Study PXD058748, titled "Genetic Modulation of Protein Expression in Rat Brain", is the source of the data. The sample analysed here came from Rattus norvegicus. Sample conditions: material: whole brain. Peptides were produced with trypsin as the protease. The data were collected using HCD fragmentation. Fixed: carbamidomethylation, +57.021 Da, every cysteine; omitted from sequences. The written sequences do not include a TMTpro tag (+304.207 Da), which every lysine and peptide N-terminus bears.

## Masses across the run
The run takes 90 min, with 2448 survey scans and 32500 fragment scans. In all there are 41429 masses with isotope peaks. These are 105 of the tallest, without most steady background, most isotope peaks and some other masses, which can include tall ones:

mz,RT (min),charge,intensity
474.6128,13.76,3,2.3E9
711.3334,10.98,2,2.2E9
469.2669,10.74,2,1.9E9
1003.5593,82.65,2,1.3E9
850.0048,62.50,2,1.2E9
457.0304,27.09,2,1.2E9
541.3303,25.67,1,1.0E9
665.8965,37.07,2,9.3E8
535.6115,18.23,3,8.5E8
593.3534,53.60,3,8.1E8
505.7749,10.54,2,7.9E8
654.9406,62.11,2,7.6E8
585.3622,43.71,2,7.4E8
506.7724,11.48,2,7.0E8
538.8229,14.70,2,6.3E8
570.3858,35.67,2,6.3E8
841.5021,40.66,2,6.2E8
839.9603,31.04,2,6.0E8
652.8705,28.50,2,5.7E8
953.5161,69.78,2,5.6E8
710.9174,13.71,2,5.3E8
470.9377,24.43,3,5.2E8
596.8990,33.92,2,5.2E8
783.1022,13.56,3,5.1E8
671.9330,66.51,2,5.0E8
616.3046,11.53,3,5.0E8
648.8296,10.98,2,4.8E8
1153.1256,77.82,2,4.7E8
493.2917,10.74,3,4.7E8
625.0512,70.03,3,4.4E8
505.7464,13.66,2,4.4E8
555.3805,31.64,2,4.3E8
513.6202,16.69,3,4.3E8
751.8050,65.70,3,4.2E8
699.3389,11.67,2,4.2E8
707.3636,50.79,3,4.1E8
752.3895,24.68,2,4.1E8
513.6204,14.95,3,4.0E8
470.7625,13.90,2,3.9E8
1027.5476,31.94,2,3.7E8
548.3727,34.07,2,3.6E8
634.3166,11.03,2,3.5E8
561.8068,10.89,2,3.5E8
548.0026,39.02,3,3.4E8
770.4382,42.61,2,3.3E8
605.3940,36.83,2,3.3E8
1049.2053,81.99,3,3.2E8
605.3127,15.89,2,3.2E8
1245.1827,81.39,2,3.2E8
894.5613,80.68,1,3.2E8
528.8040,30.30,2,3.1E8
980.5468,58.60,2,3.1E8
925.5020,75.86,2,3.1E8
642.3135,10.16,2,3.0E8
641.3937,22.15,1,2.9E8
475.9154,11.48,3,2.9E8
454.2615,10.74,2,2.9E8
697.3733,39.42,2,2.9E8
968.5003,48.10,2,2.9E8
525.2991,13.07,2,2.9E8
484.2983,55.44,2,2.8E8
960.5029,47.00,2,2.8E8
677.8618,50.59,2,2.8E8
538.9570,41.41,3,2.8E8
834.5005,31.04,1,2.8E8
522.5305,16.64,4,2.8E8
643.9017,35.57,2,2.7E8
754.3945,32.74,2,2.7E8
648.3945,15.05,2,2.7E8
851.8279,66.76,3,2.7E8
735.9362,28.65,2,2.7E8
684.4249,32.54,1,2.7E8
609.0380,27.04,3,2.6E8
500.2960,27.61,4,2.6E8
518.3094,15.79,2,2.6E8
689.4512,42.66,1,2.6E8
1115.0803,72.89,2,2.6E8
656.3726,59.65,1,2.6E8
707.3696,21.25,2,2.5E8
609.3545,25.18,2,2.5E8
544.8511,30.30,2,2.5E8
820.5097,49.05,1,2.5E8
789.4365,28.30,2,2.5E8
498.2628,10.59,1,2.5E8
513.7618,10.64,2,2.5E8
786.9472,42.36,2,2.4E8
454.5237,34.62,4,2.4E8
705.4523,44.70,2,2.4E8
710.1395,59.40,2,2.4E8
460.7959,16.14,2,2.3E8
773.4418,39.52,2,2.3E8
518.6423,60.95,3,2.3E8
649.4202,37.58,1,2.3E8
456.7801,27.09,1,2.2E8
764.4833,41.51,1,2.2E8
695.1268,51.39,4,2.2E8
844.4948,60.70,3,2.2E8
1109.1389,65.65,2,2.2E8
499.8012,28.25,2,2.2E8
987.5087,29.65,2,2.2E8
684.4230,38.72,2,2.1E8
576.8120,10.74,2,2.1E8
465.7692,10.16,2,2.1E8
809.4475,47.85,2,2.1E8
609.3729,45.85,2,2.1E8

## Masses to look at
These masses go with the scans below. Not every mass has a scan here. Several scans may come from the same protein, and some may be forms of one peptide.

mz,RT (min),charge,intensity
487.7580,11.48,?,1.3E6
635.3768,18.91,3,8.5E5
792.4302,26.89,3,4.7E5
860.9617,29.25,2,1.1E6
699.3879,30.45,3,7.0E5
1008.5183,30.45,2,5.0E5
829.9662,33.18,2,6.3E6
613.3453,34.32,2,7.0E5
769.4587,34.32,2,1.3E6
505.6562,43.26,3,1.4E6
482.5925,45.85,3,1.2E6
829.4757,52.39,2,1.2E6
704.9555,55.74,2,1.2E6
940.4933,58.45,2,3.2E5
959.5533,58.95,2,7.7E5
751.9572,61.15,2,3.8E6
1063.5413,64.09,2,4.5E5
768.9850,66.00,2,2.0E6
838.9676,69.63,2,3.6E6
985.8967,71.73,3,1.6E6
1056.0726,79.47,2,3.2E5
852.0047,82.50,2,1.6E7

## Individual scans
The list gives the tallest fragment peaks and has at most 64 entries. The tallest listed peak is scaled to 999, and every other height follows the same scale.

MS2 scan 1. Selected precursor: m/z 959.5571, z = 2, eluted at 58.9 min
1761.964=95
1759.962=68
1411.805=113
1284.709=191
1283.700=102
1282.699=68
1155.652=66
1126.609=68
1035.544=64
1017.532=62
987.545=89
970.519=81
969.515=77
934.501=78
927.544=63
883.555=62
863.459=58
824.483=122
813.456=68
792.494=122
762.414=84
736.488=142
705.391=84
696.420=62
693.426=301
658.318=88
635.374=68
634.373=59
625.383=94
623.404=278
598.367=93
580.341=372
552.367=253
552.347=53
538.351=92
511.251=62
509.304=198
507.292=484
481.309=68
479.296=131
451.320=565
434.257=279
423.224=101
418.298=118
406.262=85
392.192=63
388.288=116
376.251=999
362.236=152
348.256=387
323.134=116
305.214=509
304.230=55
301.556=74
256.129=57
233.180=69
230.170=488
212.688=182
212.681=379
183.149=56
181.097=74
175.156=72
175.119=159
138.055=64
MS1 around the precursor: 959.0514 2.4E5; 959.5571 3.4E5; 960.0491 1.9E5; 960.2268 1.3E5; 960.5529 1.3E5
Ion assignments: 256.129 = internal-PTG, 305.214 = whole tag, 348.256 = a1, 376.251 = b1, 451.320 = y1, 479.296 = a2, 507.292 = b2, 552.367 = y2, 623.404 = y3, 705.391 = b4, 736.488 = y4, 762.414 = b5, 863.459 = b6, 883.555 = y5, 934.501 = b7, 1017.532 = b8-H2O, 1035.544 = b8, 1411.805 = y11
Rank 1: AMPTGTATFIATK, very likely
From: Transforming growth factor, beta receptor associated protein 1 (Tgfbrap1, A0A0G2JV19)

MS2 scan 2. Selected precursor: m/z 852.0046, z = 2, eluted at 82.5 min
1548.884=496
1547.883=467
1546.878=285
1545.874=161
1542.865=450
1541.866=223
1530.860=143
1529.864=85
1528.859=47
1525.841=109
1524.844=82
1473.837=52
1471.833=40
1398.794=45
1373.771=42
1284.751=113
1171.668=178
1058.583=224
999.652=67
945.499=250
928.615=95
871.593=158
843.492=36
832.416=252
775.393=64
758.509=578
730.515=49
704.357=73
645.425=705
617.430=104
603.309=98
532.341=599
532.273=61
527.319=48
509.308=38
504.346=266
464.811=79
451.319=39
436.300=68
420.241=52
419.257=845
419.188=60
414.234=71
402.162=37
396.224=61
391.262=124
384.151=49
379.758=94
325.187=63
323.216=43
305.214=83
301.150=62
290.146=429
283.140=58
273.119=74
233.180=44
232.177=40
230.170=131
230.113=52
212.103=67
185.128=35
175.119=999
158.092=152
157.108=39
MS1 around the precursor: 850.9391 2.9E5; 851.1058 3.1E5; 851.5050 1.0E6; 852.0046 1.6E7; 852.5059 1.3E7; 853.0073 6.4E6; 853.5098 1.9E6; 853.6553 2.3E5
Ion assignments: 157.108 = y1-H2O, 158.092 = y1-NH3, 175.119 = y1, 185.128 = internal-AI, 212.103 = internal-GAT-H2O, 230.113 = internal-GAT, 273.119 = y2-NH3, 290.146 = y2, 301.150 = internal-GATA, 305.214 = whole tag, 391.262 = a1, 402.162 = y3-NH3, 419.188 = y3, 419.257 = b1, 504.346 = a2, 532.273 = y4, 532.341 = b2, 603.309 = y5, 617.430 = a3, 645.425 = b3, 704.357 = y6, 730.515 = a4, 758.509 = b4, 775.393 = y7, 832.416 = y8, 843.492 = p-NH3^2, 871.593 = b5, 928.615 = b6, 945.499 = y9, 999.652 = b7, 1058.583 = y10, 1171.668 = y11, 1284.751 = y12
Rank 1: NLLLLGATAIEDR, near certain
From: Phospholipid-transporting ATPase (Atp8a2, A0A8I5ZQP3)

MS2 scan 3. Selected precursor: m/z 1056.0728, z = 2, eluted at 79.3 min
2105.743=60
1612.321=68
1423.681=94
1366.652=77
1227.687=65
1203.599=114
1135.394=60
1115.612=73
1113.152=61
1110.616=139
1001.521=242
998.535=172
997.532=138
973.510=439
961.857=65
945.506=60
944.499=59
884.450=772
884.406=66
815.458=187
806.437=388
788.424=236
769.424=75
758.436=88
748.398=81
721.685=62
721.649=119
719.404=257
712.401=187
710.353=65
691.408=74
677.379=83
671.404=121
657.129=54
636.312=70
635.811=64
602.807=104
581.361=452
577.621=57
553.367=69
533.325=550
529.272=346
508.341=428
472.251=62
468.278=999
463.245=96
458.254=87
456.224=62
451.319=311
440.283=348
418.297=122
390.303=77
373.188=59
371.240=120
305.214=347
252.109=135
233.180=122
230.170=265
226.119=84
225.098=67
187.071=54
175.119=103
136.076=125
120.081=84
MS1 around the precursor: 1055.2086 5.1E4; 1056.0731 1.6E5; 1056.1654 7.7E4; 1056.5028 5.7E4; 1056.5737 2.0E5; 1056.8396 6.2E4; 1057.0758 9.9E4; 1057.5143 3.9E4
Ion assignments: 136.076 = immonium Y, 187.071 = internal-GE, 305.214 = whole tag, 440.283 = a1, 451.319 = y1, 468.278 = b1, 508.341 = y2, 553.367 = a2, 581.361 = b2, 671.404 = y3, 712.401 = b3, 758.436 = y4, 769.424 = b4, 815.458 = y5, 884.450 = b5, 944.499 = y6, 945.506 = y6 13C, 997.532 = b6, 998.535 = b6 13C, 1001.521 = y7, 1110.616 = b7, 1227.687 = y9
Rank 1: YLMGDLLGEGSYGK, near certain
From: Serine/threonine-protein kinase STK11 (Stk11, D4AE59)

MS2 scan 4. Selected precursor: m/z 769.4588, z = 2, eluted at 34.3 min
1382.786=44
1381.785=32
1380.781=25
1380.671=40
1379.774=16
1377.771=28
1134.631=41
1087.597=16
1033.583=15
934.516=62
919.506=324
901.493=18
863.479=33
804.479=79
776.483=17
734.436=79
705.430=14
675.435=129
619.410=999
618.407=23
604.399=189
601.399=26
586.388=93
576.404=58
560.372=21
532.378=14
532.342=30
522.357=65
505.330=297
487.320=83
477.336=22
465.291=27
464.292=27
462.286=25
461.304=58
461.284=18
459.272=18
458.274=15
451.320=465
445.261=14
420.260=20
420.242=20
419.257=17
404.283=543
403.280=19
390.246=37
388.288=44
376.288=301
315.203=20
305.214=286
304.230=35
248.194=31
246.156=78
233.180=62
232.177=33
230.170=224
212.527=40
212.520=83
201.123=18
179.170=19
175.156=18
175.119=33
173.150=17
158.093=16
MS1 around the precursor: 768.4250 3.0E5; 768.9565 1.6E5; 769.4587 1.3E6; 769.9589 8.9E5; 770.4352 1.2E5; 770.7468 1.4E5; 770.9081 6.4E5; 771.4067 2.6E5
Ion assignments: 201.123 = internal-TV, 305.214 = whole tag, 376.288 = a1, 404.283 = b1, 451.320 = y1, 477.336 = a2, 487.320 = b2-H2O, 505.330 = b2, 522.357 = y2, 576.404 = a3, 586.388 = b3-H2O, 601.399 = y3-H2O, 604.399 = b3, 619.410 = y3, 675.435 = b4, 734.436 = y4, 776.483 = a5, 804.479 = b5, 863.479 = y5, 901.493 = b6-H2O, 919.506 = b6, 934.516 = y6, 1033.583 = y7, 1087.597 = b8, 1134.631 = y8
Rank 1: VTVAEDPAK, near certain
From: Ubiquitin carboxyl-terminal hydrolase CYLD (Cyld, A0ABK0M324)

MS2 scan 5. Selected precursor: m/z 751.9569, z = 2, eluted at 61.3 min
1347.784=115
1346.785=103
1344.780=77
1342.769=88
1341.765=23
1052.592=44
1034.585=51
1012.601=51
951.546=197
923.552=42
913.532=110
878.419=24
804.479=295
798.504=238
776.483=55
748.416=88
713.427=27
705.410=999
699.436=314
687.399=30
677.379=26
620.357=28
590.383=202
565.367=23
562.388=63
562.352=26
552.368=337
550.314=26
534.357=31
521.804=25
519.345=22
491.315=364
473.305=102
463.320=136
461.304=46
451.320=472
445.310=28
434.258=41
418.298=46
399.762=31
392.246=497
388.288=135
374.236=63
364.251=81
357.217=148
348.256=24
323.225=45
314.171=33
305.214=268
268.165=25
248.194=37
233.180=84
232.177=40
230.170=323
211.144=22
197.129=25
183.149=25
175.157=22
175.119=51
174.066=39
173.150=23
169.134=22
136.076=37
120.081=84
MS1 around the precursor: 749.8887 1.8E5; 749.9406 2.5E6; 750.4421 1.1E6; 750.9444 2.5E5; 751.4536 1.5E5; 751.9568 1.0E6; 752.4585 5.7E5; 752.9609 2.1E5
Ion assignments: 120.081 = immonium F, 305.214 = whole tag, 314.171 = internal-VVD, 364.251 = a1, 392.246 = b1, 451.320 = y1, 463.320 = a2, 473.305 = b2-H2O, 491.315 = b2, 534.357 = y2-H2O, 552.368 = y2, 562.388 = a3, 590.383 = b3, 687.399 = b4-H2O, 699.436 = y3, 705.410 = b4, 776.483 = a5, 798.504 = y4, 804.479 = b5, 913.532 = y5, 923.552 = a6, 951.546 = b6, 1012.601 = y6, 1034.585 = b7-H2O, 1052.592 = b7
Rank 1: SVVDVFTK, near certain
From: N-acetyltransferase 8B (Nat8b, Q9JIY6) (or a close relative)

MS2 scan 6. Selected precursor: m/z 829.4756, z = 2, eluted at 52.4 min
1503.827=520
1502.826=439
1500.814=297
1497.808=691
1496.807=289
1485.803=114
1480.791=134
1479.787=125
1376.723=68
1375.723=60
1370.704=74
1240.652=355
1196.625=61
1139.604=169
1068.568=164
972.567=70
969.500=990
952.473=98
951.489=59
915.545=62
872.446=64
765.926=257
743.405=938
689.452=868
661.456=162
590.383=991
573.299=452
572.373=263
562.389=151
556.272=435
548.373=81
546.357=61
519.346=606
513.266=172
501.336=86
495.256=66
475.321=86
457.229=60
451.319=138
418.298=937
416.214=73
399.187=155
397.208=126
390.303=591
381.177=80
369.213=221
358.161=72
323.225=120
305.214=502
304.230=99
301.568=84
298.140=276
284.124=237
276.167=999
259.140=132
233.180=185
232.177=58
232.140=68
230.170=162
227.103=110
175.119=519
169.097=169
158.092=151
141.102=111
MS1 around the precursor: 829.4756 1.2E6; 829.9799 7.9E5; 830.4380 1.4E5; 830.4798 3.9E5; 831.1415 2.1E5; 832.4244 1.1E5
Ion assignments: 141.102 = internal-PA-CO, 158.092 = y1-NH3, 169.097 = internal-PA, 175.119 = y1, 227.103 = internal-PE, 259.140 = y2-NH3, 276.167 = y2, 284.124 = internal-PEG, 298.140 = internal-PAE, 305.214 = whole tag, 369.213 = internal-TAVP, 390.303 = a1, 397.208 = internal-AVPE, 399.187 = internal-PAET, 418.298 = b1, 501.336 = b2-H2O, 519.346 = b2, 556.272 = y5-NH3, 562.389 = a3, 572.373 = b3-H2O, 573.299 = y5, 590.383 = b3, 661.456 = a4, 689.452 = b4, 743.405 = y7, 872.446 = y8, 915.545 = b6, 951.489 = y9-H2O, 952.473 = y9-NH3, 969.500 = y9, 972.567 = b7, 1068.568 = y10, 1139.604 = y11, 1240.652 = y12
Rank 1: LTAVPEGIPAETR, near certain
From: Leucine rich repeat and Ig domain containing 3 (Lingo3, A0ABK0LAU1)

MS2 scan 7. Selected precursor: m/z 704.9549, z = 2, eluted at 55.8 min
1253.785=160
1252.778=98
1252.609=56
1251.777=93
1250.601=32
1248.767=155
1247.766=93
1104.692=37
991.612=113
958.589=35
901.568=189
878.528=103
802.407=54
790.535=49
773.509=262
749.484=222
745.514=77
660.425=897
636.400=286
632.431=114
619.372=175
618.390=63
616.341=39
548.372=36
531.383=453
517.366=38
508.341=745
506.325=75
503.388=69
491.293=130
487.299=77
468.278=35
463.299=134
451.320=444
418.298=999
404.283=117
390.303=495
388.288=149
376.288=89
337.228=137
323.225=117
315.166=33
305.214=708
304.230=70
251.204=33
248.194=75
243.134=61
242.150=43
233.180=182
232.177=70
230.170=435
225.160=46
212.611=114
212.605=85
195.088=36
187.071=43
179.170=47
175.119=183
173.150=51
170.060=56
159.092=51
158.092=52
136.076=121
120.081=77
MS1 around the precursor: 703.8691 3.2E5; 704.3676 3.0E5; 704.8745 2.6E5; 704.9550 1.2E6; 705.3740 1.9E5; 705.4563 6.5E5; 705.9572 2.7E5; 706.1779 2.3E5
Ion assignments: 242.150 = internal-IQ, 243.134 = internal-LE, 305.214 = whole tag, 390.303 = a1, 418.298 = b1, 451.320 = y1, 487.299 = y6-H2O^2, 503.388 = a2, 508.341 = y2, 531.383 = b2, 618.390 = y3-H2O, 619.372 = y3-NH3, 632.431 = a3, 636.400 = y3, 660.425 = b3, 745.514 = a4, 749.484 = y4, 773.509 = b4, 878.528 = y5, 901.568 = b5, 958.589 = b6, 991.612 = y6
Rank 1: LLEIQGK, near certain
From: General transcription factor IIIC subunit 4 (Gtf3c4, A0A8I6AGY8)

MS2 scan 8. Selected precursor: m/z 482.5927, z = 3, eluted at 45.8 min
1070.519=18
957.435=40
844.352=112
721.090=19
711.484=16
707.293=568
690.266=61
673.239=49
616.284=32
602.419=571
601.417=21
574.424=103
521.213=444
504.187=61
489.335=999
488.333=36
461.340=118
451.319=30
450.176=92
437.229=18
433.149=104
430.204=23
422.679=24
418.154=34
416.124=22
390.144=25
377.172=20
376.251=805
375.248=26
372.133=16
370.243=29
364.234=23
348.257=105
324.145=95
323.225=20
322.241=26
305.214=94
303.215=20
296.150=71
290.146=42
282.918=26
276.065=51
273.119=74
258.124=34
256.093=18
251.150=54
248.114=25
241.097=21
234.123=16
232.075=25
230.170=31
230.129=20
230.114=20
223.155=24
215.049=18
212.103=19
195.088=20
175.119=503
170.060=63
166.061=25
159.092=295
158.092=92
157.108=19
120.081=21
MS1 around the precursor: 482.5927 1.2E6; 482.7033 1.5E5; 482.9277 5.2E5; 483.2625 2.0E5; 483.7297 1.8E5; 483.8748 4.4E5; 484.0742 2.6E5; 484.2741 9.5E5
Ion assignments: 157.108 = y1-H2O, 158.092 = y1-NH3, 159.092 = immonium W, 175.119 = y1, 223.155 = internal-LH-CO, 230.129 = internal-WA-CO, 232.075 = internal-AC, 251.150 = internal-LH, 258.124 = internal-WA, 273.119 = y2-NH3, 276.065 = internal-CD, 290.146 = y2, 296.150 = internal-HW-CO, 305.214 = whole tag, 324.145 = internal-HW, 348.257 = a1, 364.234 = internal-LLH, 370.243 = b4^2, 376.251 = b1, 418.154 = internal-WAC, 422.679 = y6^2, 433.149 = y3-NH3, 437.229 = internal-LHW, 450.176 = y3, 461.340 = a2, 489.335 = b2, 504.187 = y4-NH3, 521.213 = y4, 574.424 = a3, 602.419 = b3, 690.266 = y5-NH3, 707.293 = y5, 844.352 = y6, 957.435 = y7, 1070.519 = y8
Rank 1: ALLHWACDR, near certain
From: Acyl-CoA-binding domain-containing protein 6 (Acbd6, Q5RJK8)

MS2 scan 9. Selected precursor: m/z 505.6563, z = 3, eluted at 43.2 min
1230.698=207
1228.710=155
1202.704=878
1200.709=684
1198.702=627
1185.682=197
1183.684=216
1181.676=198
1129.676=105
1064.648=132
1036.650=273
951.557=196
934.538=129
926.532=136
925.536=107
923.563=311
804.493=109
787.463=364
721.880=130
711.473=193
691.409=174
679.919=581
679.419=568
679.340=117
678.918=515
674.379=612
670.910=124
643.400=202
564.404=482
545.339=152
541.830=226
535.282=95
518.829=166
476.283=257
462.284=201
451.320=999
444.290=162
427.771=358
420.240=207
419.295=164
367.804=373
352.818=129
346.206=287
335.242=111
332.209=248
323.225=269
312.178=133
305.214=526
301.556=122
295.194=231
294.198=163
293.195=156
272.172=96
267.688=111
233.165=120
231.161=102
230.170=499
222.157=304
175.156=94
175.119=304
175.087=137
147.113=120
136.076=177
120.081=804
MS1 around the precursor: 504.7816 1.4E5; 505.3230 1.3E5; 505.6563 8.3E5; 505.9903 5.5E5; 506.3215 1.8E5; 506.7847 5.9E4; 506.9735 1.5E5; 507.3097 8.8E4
Ion assignments: 120.081 = immonium F, 231.161 = b1^2, 305.214 = whole tag, 346.206 = b3^2, 451.320 = y1, 476.283 = b5^2, 545.339 = b2-NH3, 564.404 = y2, 674.379 = b3-NH3, 691.409 = b3, 711.473 = y3, 787.463 = b4-NH3, 804.493 = b4, 923.563 = a5, 934.538 = b5-NH3, 951.557 = b5, 1036.650 = a6, 1064.648 = b6
Rank 1: RTELFLK, near certain
From: Golgi SNAP receptor complex member 1 (Gosr1, Q62931)

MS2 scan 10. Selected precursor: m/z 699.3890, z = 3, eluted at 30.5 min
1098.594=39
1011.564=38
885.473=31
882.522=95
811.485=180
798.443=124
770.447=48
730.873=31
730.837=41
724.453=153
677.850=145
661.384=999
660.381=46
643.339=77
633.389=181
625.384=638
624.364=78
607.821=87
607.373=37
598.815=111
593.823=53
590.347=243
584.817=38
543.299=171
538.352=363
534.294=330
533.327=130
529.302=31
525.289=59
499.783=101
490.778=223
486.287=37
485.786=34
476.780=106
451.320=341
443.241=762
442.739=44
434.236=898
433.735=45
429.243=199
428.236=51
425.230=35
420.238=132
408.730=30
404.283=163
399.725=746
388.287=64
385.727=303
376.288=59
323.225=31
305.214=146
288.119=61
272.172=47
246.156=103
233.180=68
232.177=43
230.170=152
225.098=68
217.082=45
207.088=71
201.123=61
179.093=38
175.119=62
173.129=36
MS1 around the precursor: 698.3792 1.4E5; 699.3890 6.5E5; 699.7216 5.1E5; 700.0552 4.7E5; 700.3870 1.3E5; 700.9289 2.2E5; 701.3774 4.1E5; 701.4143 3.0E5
Ion assignments: 173.129 = internal-SL-CO, 201.123 = internal-SL, 207.088 = internal-HS-H2O, 217.082 = internal-SE, 225.098 = internal-HS, 288.119 = internal-SEA, 305.214 = whole tag, 376.288 = a1, 399.725 = b5^2, 404.283 = b1, 434.236 = b6-H2O^2, 443.241 = b6^2, 451.320 = y1, 490.778 = b7-H2O^2, 499.783 = b7^2, 533.327 = b2, 534.294 = b8-H2O^2, 538.352 = y2, 543.299 = b8^2, 590.347 = b3, 598.815 = b9-H2O^2, 607.373 = y3-H2O, 607.821 = b9^2, 625.384 = y3, 633.389 = a4, 643.339 = b10^2, 661.384 = b4, 677.850 = b11-H2O^2, 724.453 = y4, 770.447 = a5, 798.443 = b5, 811.485 = y5, 882.522 = y6, 885.473 = b6, 1011.564 = y7, 1098.594 = y8
Rank 1: VEGAHSLSEASVSSK, near certain
From: ubiquitinyl hydrolase 1 (Otud4, A0ABK0LA32)

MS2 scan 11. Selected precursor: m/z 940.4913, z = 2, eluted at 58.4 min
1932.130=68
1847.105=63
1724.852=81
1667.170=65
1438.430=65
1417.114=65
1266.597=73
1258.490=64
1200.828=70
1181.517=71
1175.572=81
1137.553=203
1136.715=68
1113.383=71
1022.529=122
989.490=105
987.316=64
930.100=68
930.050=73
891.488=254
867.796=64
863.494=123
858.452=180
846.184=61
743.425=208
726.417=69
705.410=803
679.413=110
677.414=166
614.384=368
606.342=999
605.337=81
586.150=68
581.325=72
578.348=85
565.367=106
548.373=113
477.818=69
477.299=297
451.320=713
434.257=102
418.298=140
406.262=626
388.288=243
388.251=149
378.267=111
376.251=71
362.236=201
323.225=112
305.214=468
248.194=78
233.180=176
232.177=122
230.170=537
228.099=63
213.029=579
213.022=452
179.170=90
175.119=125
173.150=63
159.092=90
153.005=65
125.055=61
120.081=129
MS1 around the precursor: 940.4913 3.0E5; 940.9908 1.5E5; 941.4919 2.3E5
Ion assignments: 159.092 = immonium W, 305.214 = whole tag, 378.267 = a1, 406.262 = b1, 451.320 = y1, 477.299 = b2, 578.348 = a3, 606.342 = b3, 614.384 = y2, 677.414 = a4, 705.410 = b4, 743.425 = y3, 858.452 = y4, 863.494 = a5, 891.488 = b5, 989.490 = y5, 1022.529 = b6, 1137.553 = b7, 1175.572 = y6, 1266.597 = b8
Rank 1: TAEVWMDEYK, near certain
From: Polypeptide N-acetylgalactosaminyltransferase (Galnt16, F1LQN1)

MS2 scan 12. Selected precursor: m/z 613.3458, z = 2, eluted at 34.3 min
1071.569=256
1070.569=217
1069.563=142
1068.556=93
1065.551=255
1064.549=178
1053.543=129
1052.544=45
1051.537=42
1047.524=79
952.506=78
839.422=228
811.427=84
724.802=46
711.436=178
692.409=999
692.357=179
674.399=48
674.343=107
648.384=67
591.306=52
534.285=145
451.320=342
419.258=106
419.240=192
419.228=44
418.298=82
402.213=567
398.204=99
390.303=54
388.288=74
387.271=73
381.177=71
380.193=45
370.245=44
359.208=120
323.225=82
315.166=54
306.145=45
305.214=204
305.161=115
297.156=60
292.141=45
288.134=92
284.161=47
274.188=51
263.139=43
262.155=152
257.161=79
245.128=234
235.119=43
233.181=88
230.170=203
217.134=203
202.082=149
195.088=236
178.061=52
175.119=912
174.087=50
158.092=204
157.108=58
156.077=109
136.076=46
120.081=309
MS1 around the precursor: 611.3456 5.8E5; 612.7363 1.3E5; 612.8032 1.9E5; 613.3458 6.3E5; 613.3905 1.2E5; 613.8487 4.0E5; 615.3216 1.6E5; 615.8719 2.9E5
Ion assignments: 120.081 = immonium F, 157.108 = y1-H2O, 158.092 = y1-NH3, 175.119 = y1, 257.161 = y2-NH3, 274.188 = y2, 288.134 = internal-GTF-H2O, 305.214 = whole tag, 306.145 = internal-GTF, 370.245 = y3-NH3, 387.271 = y3, 419.228 = internal-GTFL, 419.258 = b1, 534.285 = b2, 591.306 = b3, 674.343 = b4-H2O, 674.399 = y6-H2O, 692.357 = b4, 692.409 = y6, 811.427 = a5, 839.422 = b5, 952.506 = b6
Rank 1: NDGTFLVR, near certain
From: Protein O-glucosyltransferase 3 (Poglut3, Q566E5)

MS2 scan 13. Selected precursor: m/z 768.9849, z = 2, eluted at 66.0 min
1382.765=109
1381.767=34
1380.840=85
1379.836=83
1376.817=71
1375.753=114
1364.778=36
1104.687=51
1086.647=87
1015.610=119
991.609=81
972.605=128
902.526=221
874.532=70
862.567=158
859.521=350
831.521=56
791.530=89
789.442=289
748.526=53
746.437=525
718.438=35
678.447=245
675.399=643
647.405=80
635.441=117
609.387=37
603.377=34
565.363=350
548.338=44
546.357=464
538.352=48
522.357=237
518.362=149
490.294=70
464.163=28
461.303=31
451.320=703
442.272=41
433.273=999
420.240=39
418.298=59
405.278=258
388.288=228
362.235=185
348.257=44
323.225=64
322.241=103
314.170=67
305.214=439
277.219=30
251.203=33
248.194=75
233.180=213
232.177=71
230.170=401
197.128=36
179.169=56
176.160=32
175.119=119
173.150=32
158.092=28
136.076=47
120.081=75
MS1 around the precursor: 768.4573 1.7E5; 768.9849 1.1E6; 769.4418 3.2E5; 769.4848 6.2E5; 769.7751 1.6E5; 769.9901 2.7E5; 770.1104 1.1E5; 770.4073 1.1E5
Ion assignments: 305.214 = whole tag, 314.170 = internal-AIE, 362.235 = b1, 405.278 = a2, 433.273 = b2, 451.320 = y1, 518.362 = a3, 522.357 = y2, 546.357 = b3, 635.441 = y3, 647.405 = a4, 675.399 = b4, 748.526 = y4, 789.442 = b5, 862.567 = y5, 874.532 = a6, 902.526 = b6, 991.609 = y6, 1015.610 = b7, 1086.647 = b8, 1104.687 = y7
Rank 1: GAIENLLAK, near certain
From: Tripartite motif-containing 33 (Trim33, A0ABK0M0K4)

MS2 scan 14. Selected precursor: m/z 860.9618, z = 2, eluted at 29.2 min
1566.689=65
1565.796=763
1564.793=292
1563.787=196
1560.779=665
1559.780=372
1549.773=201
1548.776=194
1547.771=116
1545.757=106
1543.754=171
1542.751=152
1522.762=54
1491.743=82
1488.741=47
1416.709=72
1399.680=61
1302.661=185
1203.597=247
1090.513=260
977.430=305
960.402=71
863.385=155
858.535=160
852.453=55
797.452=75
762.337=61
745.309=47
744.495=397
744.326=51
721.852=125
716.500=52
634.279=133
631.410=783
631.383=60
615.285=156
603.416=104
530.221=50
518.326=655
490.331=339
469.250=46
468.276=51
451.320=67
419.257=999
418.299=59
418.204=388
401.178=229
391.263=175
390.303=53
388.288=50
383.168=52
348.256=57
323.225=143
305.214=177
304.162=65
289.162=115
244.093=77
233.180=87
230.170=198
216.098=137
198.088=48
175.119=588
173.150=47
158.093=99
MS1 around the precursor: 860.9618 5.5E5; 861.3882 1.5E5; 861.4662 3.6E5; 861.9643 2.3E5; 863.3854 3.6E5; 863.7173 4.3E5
Ion assignments: 158.093 = y1-NH3, 175.119 = y1, 198.088 = internal-NT-H2O, 216.098 = internal-NT, 244.093 = internal-EN, 304.162 = y2, 305.214 = whole tag, 391.263 = a1, 401.178 = y3-NH3, 418.204 = y3, 419.257 = b1, 490.331 = a2, 518.326 = b2, 530.221 = y4-NH3, 603.416 = a3, 631.410 = b3, 634.279 = y5, 716.500 = a4, 744.326 = y6-H2O, 744.495 = b4, 745.309 = y6-NH3, 762.337 = y6, 852.453 = p-NH3^2, 858.535 = b5, 863.385 = y7, 960.402 = y8-NH3, 977.430 = y8, 1090.513 = y9, 1203.597 = y10, 1302.661 = y11
Rank 1: NVLINTQSENER, near certain
From: Bicaudal D homolog 2 (Drosophila) (Bicd2, Q496Z1)

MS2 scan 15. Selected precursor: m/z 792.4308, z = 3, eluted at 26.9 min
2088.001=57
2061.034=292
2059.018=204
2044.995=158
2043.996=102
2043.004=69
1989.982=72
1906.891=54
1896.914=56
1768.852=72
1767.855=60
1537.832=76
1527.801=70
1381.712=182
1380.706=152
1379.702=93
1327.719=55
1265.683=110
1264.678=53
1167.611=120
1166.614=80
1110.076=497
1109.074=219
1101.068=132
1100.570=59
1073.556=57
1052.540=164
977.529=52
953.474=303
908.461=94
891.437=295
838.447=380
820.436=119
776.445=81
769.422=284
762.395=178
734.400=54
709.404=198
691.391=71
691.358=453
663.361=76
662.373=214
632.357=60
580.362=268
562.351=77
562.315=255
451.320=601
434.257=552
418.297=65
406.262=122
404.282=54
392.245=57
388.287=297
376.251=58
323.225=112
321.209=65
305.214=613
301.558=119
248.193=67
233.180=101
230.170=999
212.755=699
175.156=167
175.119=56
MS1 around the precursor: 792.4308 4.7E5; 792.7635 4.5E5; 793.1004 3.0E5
Ion assignments: 305.214 = whole tag, 406.262 = a1, 434.257 = b1, 451.320 = y1, 562.315 = b2, 562.351 = y2-H2O, 580.362 = y2, 662.373 = b6^2, 663.361 = a3, 691.358 = b3, 691.391 = y3-H2O, 709.404 = y3, 734.400 = a4, 762.395 = b4, 769.422 = b8^2, 776.445 = internal-EKVD, 820.436 = y4-H2O, 838.447 = y4, 891.437 = b5, 953.474 = y5, 1052.540 = y6, 1537.832 = b8
Rank 1: EQEAEKVDEEEK, near certain
From: A-kinase anchor protein 12 (Akap12, Q5QD51)

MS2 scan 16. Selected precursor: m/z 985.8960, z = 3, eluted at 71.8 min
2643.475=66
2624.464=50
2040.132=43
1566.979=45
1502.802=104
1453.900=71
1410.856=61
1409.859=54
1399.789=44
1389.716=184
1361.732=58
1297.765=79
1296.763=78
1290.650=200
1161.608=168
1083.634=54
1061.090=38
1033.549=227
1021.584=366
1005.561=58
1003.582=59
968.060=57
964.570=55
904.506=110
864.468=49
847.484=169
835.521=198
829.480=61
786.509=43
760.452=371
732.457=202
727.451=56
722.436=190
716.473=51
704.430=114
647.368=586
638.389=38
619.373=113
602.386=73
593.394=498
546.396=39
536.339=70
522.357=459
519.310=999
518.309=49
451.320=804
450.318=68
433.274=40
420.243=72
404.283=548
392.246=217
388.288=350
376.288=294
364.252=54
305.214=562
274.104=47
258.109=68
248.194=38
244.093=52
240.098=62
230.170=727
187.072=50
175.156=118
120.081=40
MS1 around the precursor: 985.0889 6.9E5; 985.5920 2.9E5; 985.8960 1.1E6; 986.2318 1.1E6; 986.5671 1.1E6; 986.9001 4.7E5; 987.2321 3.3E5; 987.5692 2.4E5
Ion assignments: 187.072 = internal-GE, 240.098 = internal-EQ-H2O, 244.093 = internal-DQ, 258.109 = internal-EQ, 274.104 = internal-SGE, 305.214 = whole tag, 376.288 = a1, 404.283 = b1, 451.320 = y1, 519.310 = b2, 522.357 = y2, 546.396 = internal-LK, 593.394 = y3, 619.373 = a3, 647.368 = b3, 704.430 = y4-H2O, 722.436 = y4, 727.451 = y8^2, 732.457 = a4, 760.452 = b4, 829.480 = b5-H2O, 835.521 = y5, 847.484 = b5, 904.506 = b6, 964.570 = y6, 968.060 = b12^2, 1003.582 = y7-H2O, 1021.584 = y7, 1033.549 = b7, 1061.090 = b14^2, 1161.608 = b8, 1290.650 = b9, 1389.716 = b10, 1453.900 = y8, 1502.802 = b11, 1566.979 = y9
Rank 1: VDQLSGEQEVLKGELEAAK, near certain
From: C-Jun-amino-terminal kinase-interacting protein 3 (Mapk8ip3, E9PSK7)

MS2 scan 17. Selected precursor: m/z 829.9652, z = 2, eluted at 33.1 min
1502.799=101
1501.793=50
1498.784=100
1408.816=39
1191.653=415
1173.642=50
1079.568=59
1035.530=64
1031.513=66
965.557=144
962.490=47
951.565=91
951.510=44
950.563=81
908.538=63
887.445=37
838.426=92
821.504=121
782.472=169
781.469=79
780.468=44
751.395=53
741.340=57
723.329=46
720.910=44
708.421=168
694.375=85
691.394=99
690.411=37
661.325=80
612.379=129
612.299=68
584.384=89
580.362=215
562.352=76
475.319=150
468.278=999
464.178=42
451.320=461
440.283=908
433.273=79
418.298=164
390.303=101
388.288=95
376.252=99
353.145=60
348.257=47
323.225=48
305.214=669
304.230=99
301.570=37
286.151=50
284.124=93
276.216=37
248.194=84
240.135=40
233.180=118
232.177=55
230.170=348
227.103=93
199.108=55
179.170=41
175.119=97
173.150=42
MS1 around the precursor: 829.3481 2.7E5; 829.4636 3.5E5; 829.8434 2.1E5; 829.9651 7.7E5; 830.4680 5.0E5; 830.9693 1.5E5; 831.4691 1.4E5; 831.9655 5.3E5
Ion assignments: 199.108 = internal-PE-CO, 227.103 = internal-PE, 284.124 = internal-PEG, 305.214 = whole tag, 440.283 = a1, 451.320 = y1, 468.278 = b1, 562.352 = y2-H2O, 580.362 = y2, 612.299 = internal-PEGSLQ, 690.411 = y3-H2O, 691.394 = y3-NH3, 694.375 = b3, 708.421 = y3, 751.395 = b4, 821.504 = y4, 838.426 = b5, 908.538 = y5, 951.510 = b6, 965.557 = y6, 1079.568 = b7, 1173.642 = y8-H2O, 1191.653 = y8
Rank 1: YPEGSLQEK, near certain
From: Protein 4.2 (Epb42, A6HPL9)

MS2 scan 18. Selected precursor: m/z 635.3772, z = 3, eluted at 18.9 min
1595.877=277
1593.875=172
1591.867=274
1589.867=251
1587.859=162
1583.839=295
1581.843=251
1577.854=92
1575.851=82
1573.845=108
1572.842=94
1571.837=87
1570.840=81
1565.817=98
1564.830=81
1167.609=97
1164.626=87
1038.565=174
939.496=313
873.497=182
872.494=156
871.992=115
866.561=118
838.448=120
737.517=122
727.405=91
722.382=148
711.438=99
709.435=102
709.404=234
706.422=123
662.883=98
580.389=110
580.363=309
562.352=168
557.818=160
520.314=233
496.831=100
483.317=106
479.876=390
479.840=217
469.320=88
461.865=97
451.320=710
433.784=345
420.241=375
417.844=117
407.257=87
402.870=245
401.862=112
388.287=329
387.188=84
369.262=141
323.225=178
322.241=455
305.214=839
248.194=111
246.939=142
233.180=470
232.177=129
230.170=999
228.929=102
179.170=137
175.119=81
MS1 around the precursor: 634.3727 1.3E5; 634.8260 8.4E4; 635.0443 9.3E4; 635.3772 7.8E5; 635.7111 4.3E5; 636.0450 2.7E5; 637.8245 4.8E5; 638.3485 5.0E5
Ion assignments: 305.214 = whole tag, 369.262 = b1^2, 433.784 = b2^2, 451.320 = y1, 483.317 = b3^2, 562.352 = y2-H2O, 580.363 = y2, 662.883 = b6^2, 709.404 = y3, 727.405 = b7^2, 737.517 = b1, 838.448 = y4, 866.561 = b2, 939.496 = y5, 1038.565 = y6, 1167.609 = y7
Rank 1: KEVTEEEK, near certain
From: Histone deacetylase 1 (Hdac1, Q4QQW4)

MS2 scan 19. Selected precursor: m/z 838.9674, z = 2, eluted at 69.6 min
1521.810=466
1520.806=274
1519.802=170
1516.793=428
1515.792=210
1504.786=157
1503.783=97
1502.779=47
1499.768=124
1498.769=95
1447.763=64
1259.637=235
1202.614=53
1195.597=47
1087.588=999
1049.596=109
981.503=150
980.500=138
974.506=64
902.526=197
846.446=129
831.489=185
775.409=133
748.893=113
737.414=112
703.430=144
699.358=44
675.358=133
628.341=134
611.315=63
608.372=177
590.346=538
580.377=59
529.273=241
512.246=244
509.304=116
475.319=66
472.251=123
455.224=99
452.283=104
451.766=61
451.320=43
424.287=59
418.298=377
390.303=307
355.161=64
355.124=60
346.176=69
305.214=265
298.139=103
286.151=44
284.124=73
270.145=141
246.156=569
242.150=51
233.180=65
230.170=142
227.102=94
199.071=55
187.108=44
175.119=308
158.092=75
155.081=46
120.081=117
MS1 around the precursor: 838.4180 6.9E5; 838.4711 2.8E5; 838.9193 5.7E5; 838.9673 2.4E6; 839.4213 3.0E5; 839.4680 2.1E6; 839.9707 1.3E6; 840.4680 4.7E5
Ion assignments: 120.081 = immonium F, 155.081 = internal-GP, 158.092 = y1-NH3, 175.119 = y1, 227.102 = internal-PE, 242.150 = internal-LQ, 246.156 = y2, 284.124 = internal-GPE, 298.139 = internal-PEA, 305.214 = whole tag, 355.161 = internal-GPEA, 390.303 = a1, 418.298 = b1, 455.224 = y4-NH3, 472.251 = y4, 475.319 = b2, 512.246 = y5-NH3, 529.273 = y5, 590.346 = b3, 611.315 = y6-NH3, 628.341 = y6, 703.430 = b4, 775.409 = y7, 831.489 = b5, 846.446 = y8, 902.526 = b6, 974.506 = y9, 1049.596 = b7, 1087.588 = y10, 1202.614 = y11, 1259.637 = y12
Rank 1: IGDLQAFVGPEAR, near certain
From: Amino acid transporter heavy chain SLC3A2 (Slc3a2, Q794F9)

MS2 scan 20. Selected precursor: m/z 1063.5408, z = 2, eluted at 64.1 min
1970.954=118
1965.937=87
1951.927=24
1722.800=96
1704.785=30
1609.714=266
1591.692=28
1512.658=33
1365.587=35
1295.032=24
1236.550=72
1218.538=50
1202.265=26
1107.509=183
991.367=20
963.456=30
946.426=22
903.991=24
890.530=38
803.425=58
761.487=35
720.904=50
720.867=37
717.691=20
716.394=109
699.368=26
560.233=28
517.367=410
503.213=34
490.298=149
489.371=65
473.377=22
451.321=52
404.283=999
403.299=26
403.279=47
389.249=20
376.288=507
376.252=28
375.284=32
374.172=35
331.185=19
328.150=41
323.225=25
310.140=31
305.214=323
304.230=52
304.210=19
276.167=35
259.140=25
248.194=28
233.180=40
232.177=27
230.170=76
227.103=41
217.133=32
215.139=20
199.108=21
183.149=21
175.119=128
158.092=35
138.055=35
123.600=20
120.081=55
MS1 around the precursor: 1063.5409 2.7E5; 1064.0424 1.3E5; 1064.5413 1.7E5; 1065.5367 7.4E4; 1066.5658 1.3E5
Ion assignments: 120.081 = immonium F, 158.092 = y1-NH3, 175.119 = y1, 199.108 = internal-PE-CO, 215.139 = internal-TL, 227.103 = internal-PE, 259.140 = y2-NH3, 276.167 = y2, 305.214 = whole tag, 310.140 = internal-PET-H2O, 328.150 = internal-PET, 374.172 = internal-PFE, 376.288 = a1, 389.249 = y3, 404.283 = b1, 489.371 = a2, 490.298 = y4, 503.213 = internal-PFEE, 517.367 = b2, 560.233 = internal-PFEEG, 699.368 = y6-NH3, 716.394 = y6, 761.487 = b4, 803.425 = y7, 890.530 = b5, 946.426 = y8-NH3, 963.456 = y8, 1107.509 = y10, 1218.538 = y11-H2O, 1236.550 = y11, 1365.587 = y12, 1512.658 = y13, 1591.692 = y14-H2O, 1609.714 = y14, 1704.785 = y15-H2O, 1722.800 = y15
Rank 1: VLPFEEGSCSPETLTR, near certain
From: WD repeat-containing protein 81 (Wdr81, D4A929)

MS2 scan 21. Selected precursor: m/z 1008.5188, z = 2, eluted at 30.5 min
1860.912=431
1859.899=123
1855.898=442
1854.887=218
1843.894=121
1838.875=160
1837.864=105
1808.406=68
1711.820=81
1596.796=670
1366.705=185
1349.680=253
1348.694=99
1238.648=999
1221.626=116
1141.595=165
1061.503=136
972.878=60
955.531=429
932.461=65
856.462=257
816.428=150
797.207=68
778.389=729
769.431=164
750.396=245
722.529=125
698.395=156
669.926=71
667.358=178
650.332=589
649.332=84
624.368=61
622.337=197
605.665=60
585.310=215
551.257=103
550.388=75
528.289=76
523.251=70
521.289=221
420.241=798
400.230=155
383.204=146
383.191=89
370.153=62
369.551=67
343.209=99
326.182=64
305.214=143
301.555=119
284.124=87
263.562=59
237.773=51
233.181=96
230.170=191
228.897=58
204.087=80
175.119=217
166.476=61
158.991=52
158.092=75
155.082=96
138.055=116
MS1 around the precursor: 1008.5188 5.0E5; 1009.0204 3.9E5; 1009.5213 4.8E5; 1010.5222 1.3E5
Ion assignments: 155.082 = internal-PG, 158.092 = y1-NH3, 175.119 = y1, 284.124 = internal-PGE, 305.214 = whole tag, 326.182 = y3-NH3, 343.209 = y3, 383.191 = internal-PGEV, 383.204 = y4-NH3, 400.230 = y4, 420.241 = b1, 521.289 = b2, 528.289 = y5, 585.310 = y6, 622.337 = a3, 650.332 = b3, 698.395 = y7, 750.396 = a4, 769.431 = y8, 778.389 = b4, 856.462 = y9, 932.461 = b6, 955.531 = y10, 1061.503 = b7, 1141.595 = y12, 1221.626 = y13-NH3, 1238.648 = y13, 1348.694 = y14-H2O, 1349.680 = y14-NH3, 1366.705 = y14, 1596.796 = y16
Rank 1: DTEQPGEVSALGQGPAR, near certain
From: Voltage-gated inwardly rectifying potassium channel KCNH2 (Kcnh2, O08962)

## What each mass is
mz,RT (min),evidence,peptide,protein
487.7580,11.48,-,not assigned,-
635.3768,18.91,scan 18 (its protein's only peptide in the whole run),KEVTEEEK,Hdac1 (rests on one peptide)
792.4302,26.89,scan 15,EQEAEKVDEEEK,Akap12
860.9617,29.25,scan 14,NVLINTQSENER,Bicd2
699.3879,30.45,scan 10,VEGAHSLSEASVSSK,Otud4
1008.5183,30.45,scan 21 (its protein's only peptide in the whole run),DTEQPGEVSALGQGPAR,Kcnh2 (rests on one peptide)
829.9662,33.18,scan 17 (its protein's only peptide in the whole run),YPEGSLQEK,Epb42 (rests on one peptide)
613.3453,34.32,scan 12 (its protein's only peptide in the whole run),NDGTFLVR,Poglut3 (rests on one peptide)
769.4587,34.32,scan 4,VTVAEDPAK,Cyld
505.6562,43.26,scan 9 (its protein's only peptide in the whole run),RTELFLK,Gosr1 (rests on one peptide)
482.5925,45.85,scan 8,ALLHWACDR,Acbd6
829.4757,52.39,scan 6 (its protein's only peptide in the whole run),LTAVPEGIPAETR,Lingo3 (rests on one peptide)
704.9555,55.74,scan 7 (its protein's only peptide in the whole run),LLEIQGK,Gtf3c4 (rests on one peptide)
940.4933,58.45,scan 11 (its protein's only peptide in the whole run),TAEVWMDEYK,Galnt16 (rests on one peptide)
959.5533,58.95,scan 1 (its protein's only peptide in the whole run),AMPTGTATFIATK,Tgfbrap1 (rests on one peptide)
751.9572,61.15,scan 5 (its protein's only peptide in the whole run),SVVDVFTK,Nat8b (or a close relative) (rests on one peptide)
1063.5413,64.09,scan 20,VLPFEEGSCSPETLTR,Wdr81
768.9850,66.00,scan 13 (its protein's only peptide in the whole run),GAIENLLAK,Trim33 (rests on one peptide)
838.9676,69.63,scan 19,IGDLQAFVGPEAR,Slc3a2
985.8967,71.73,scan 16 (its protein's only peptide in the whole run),VDQLSGEQEVLKGELEAAK,Mapk8ip3 (rests on one peptide)
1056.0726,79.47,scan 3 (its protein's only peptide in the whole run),YLMGDLLGEGSYGK,Stk11 (rests on one peptide)
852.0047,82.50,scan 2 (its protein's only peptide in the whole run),NLLLLGATAIEDR,Atp8a2 (rests on one peptide)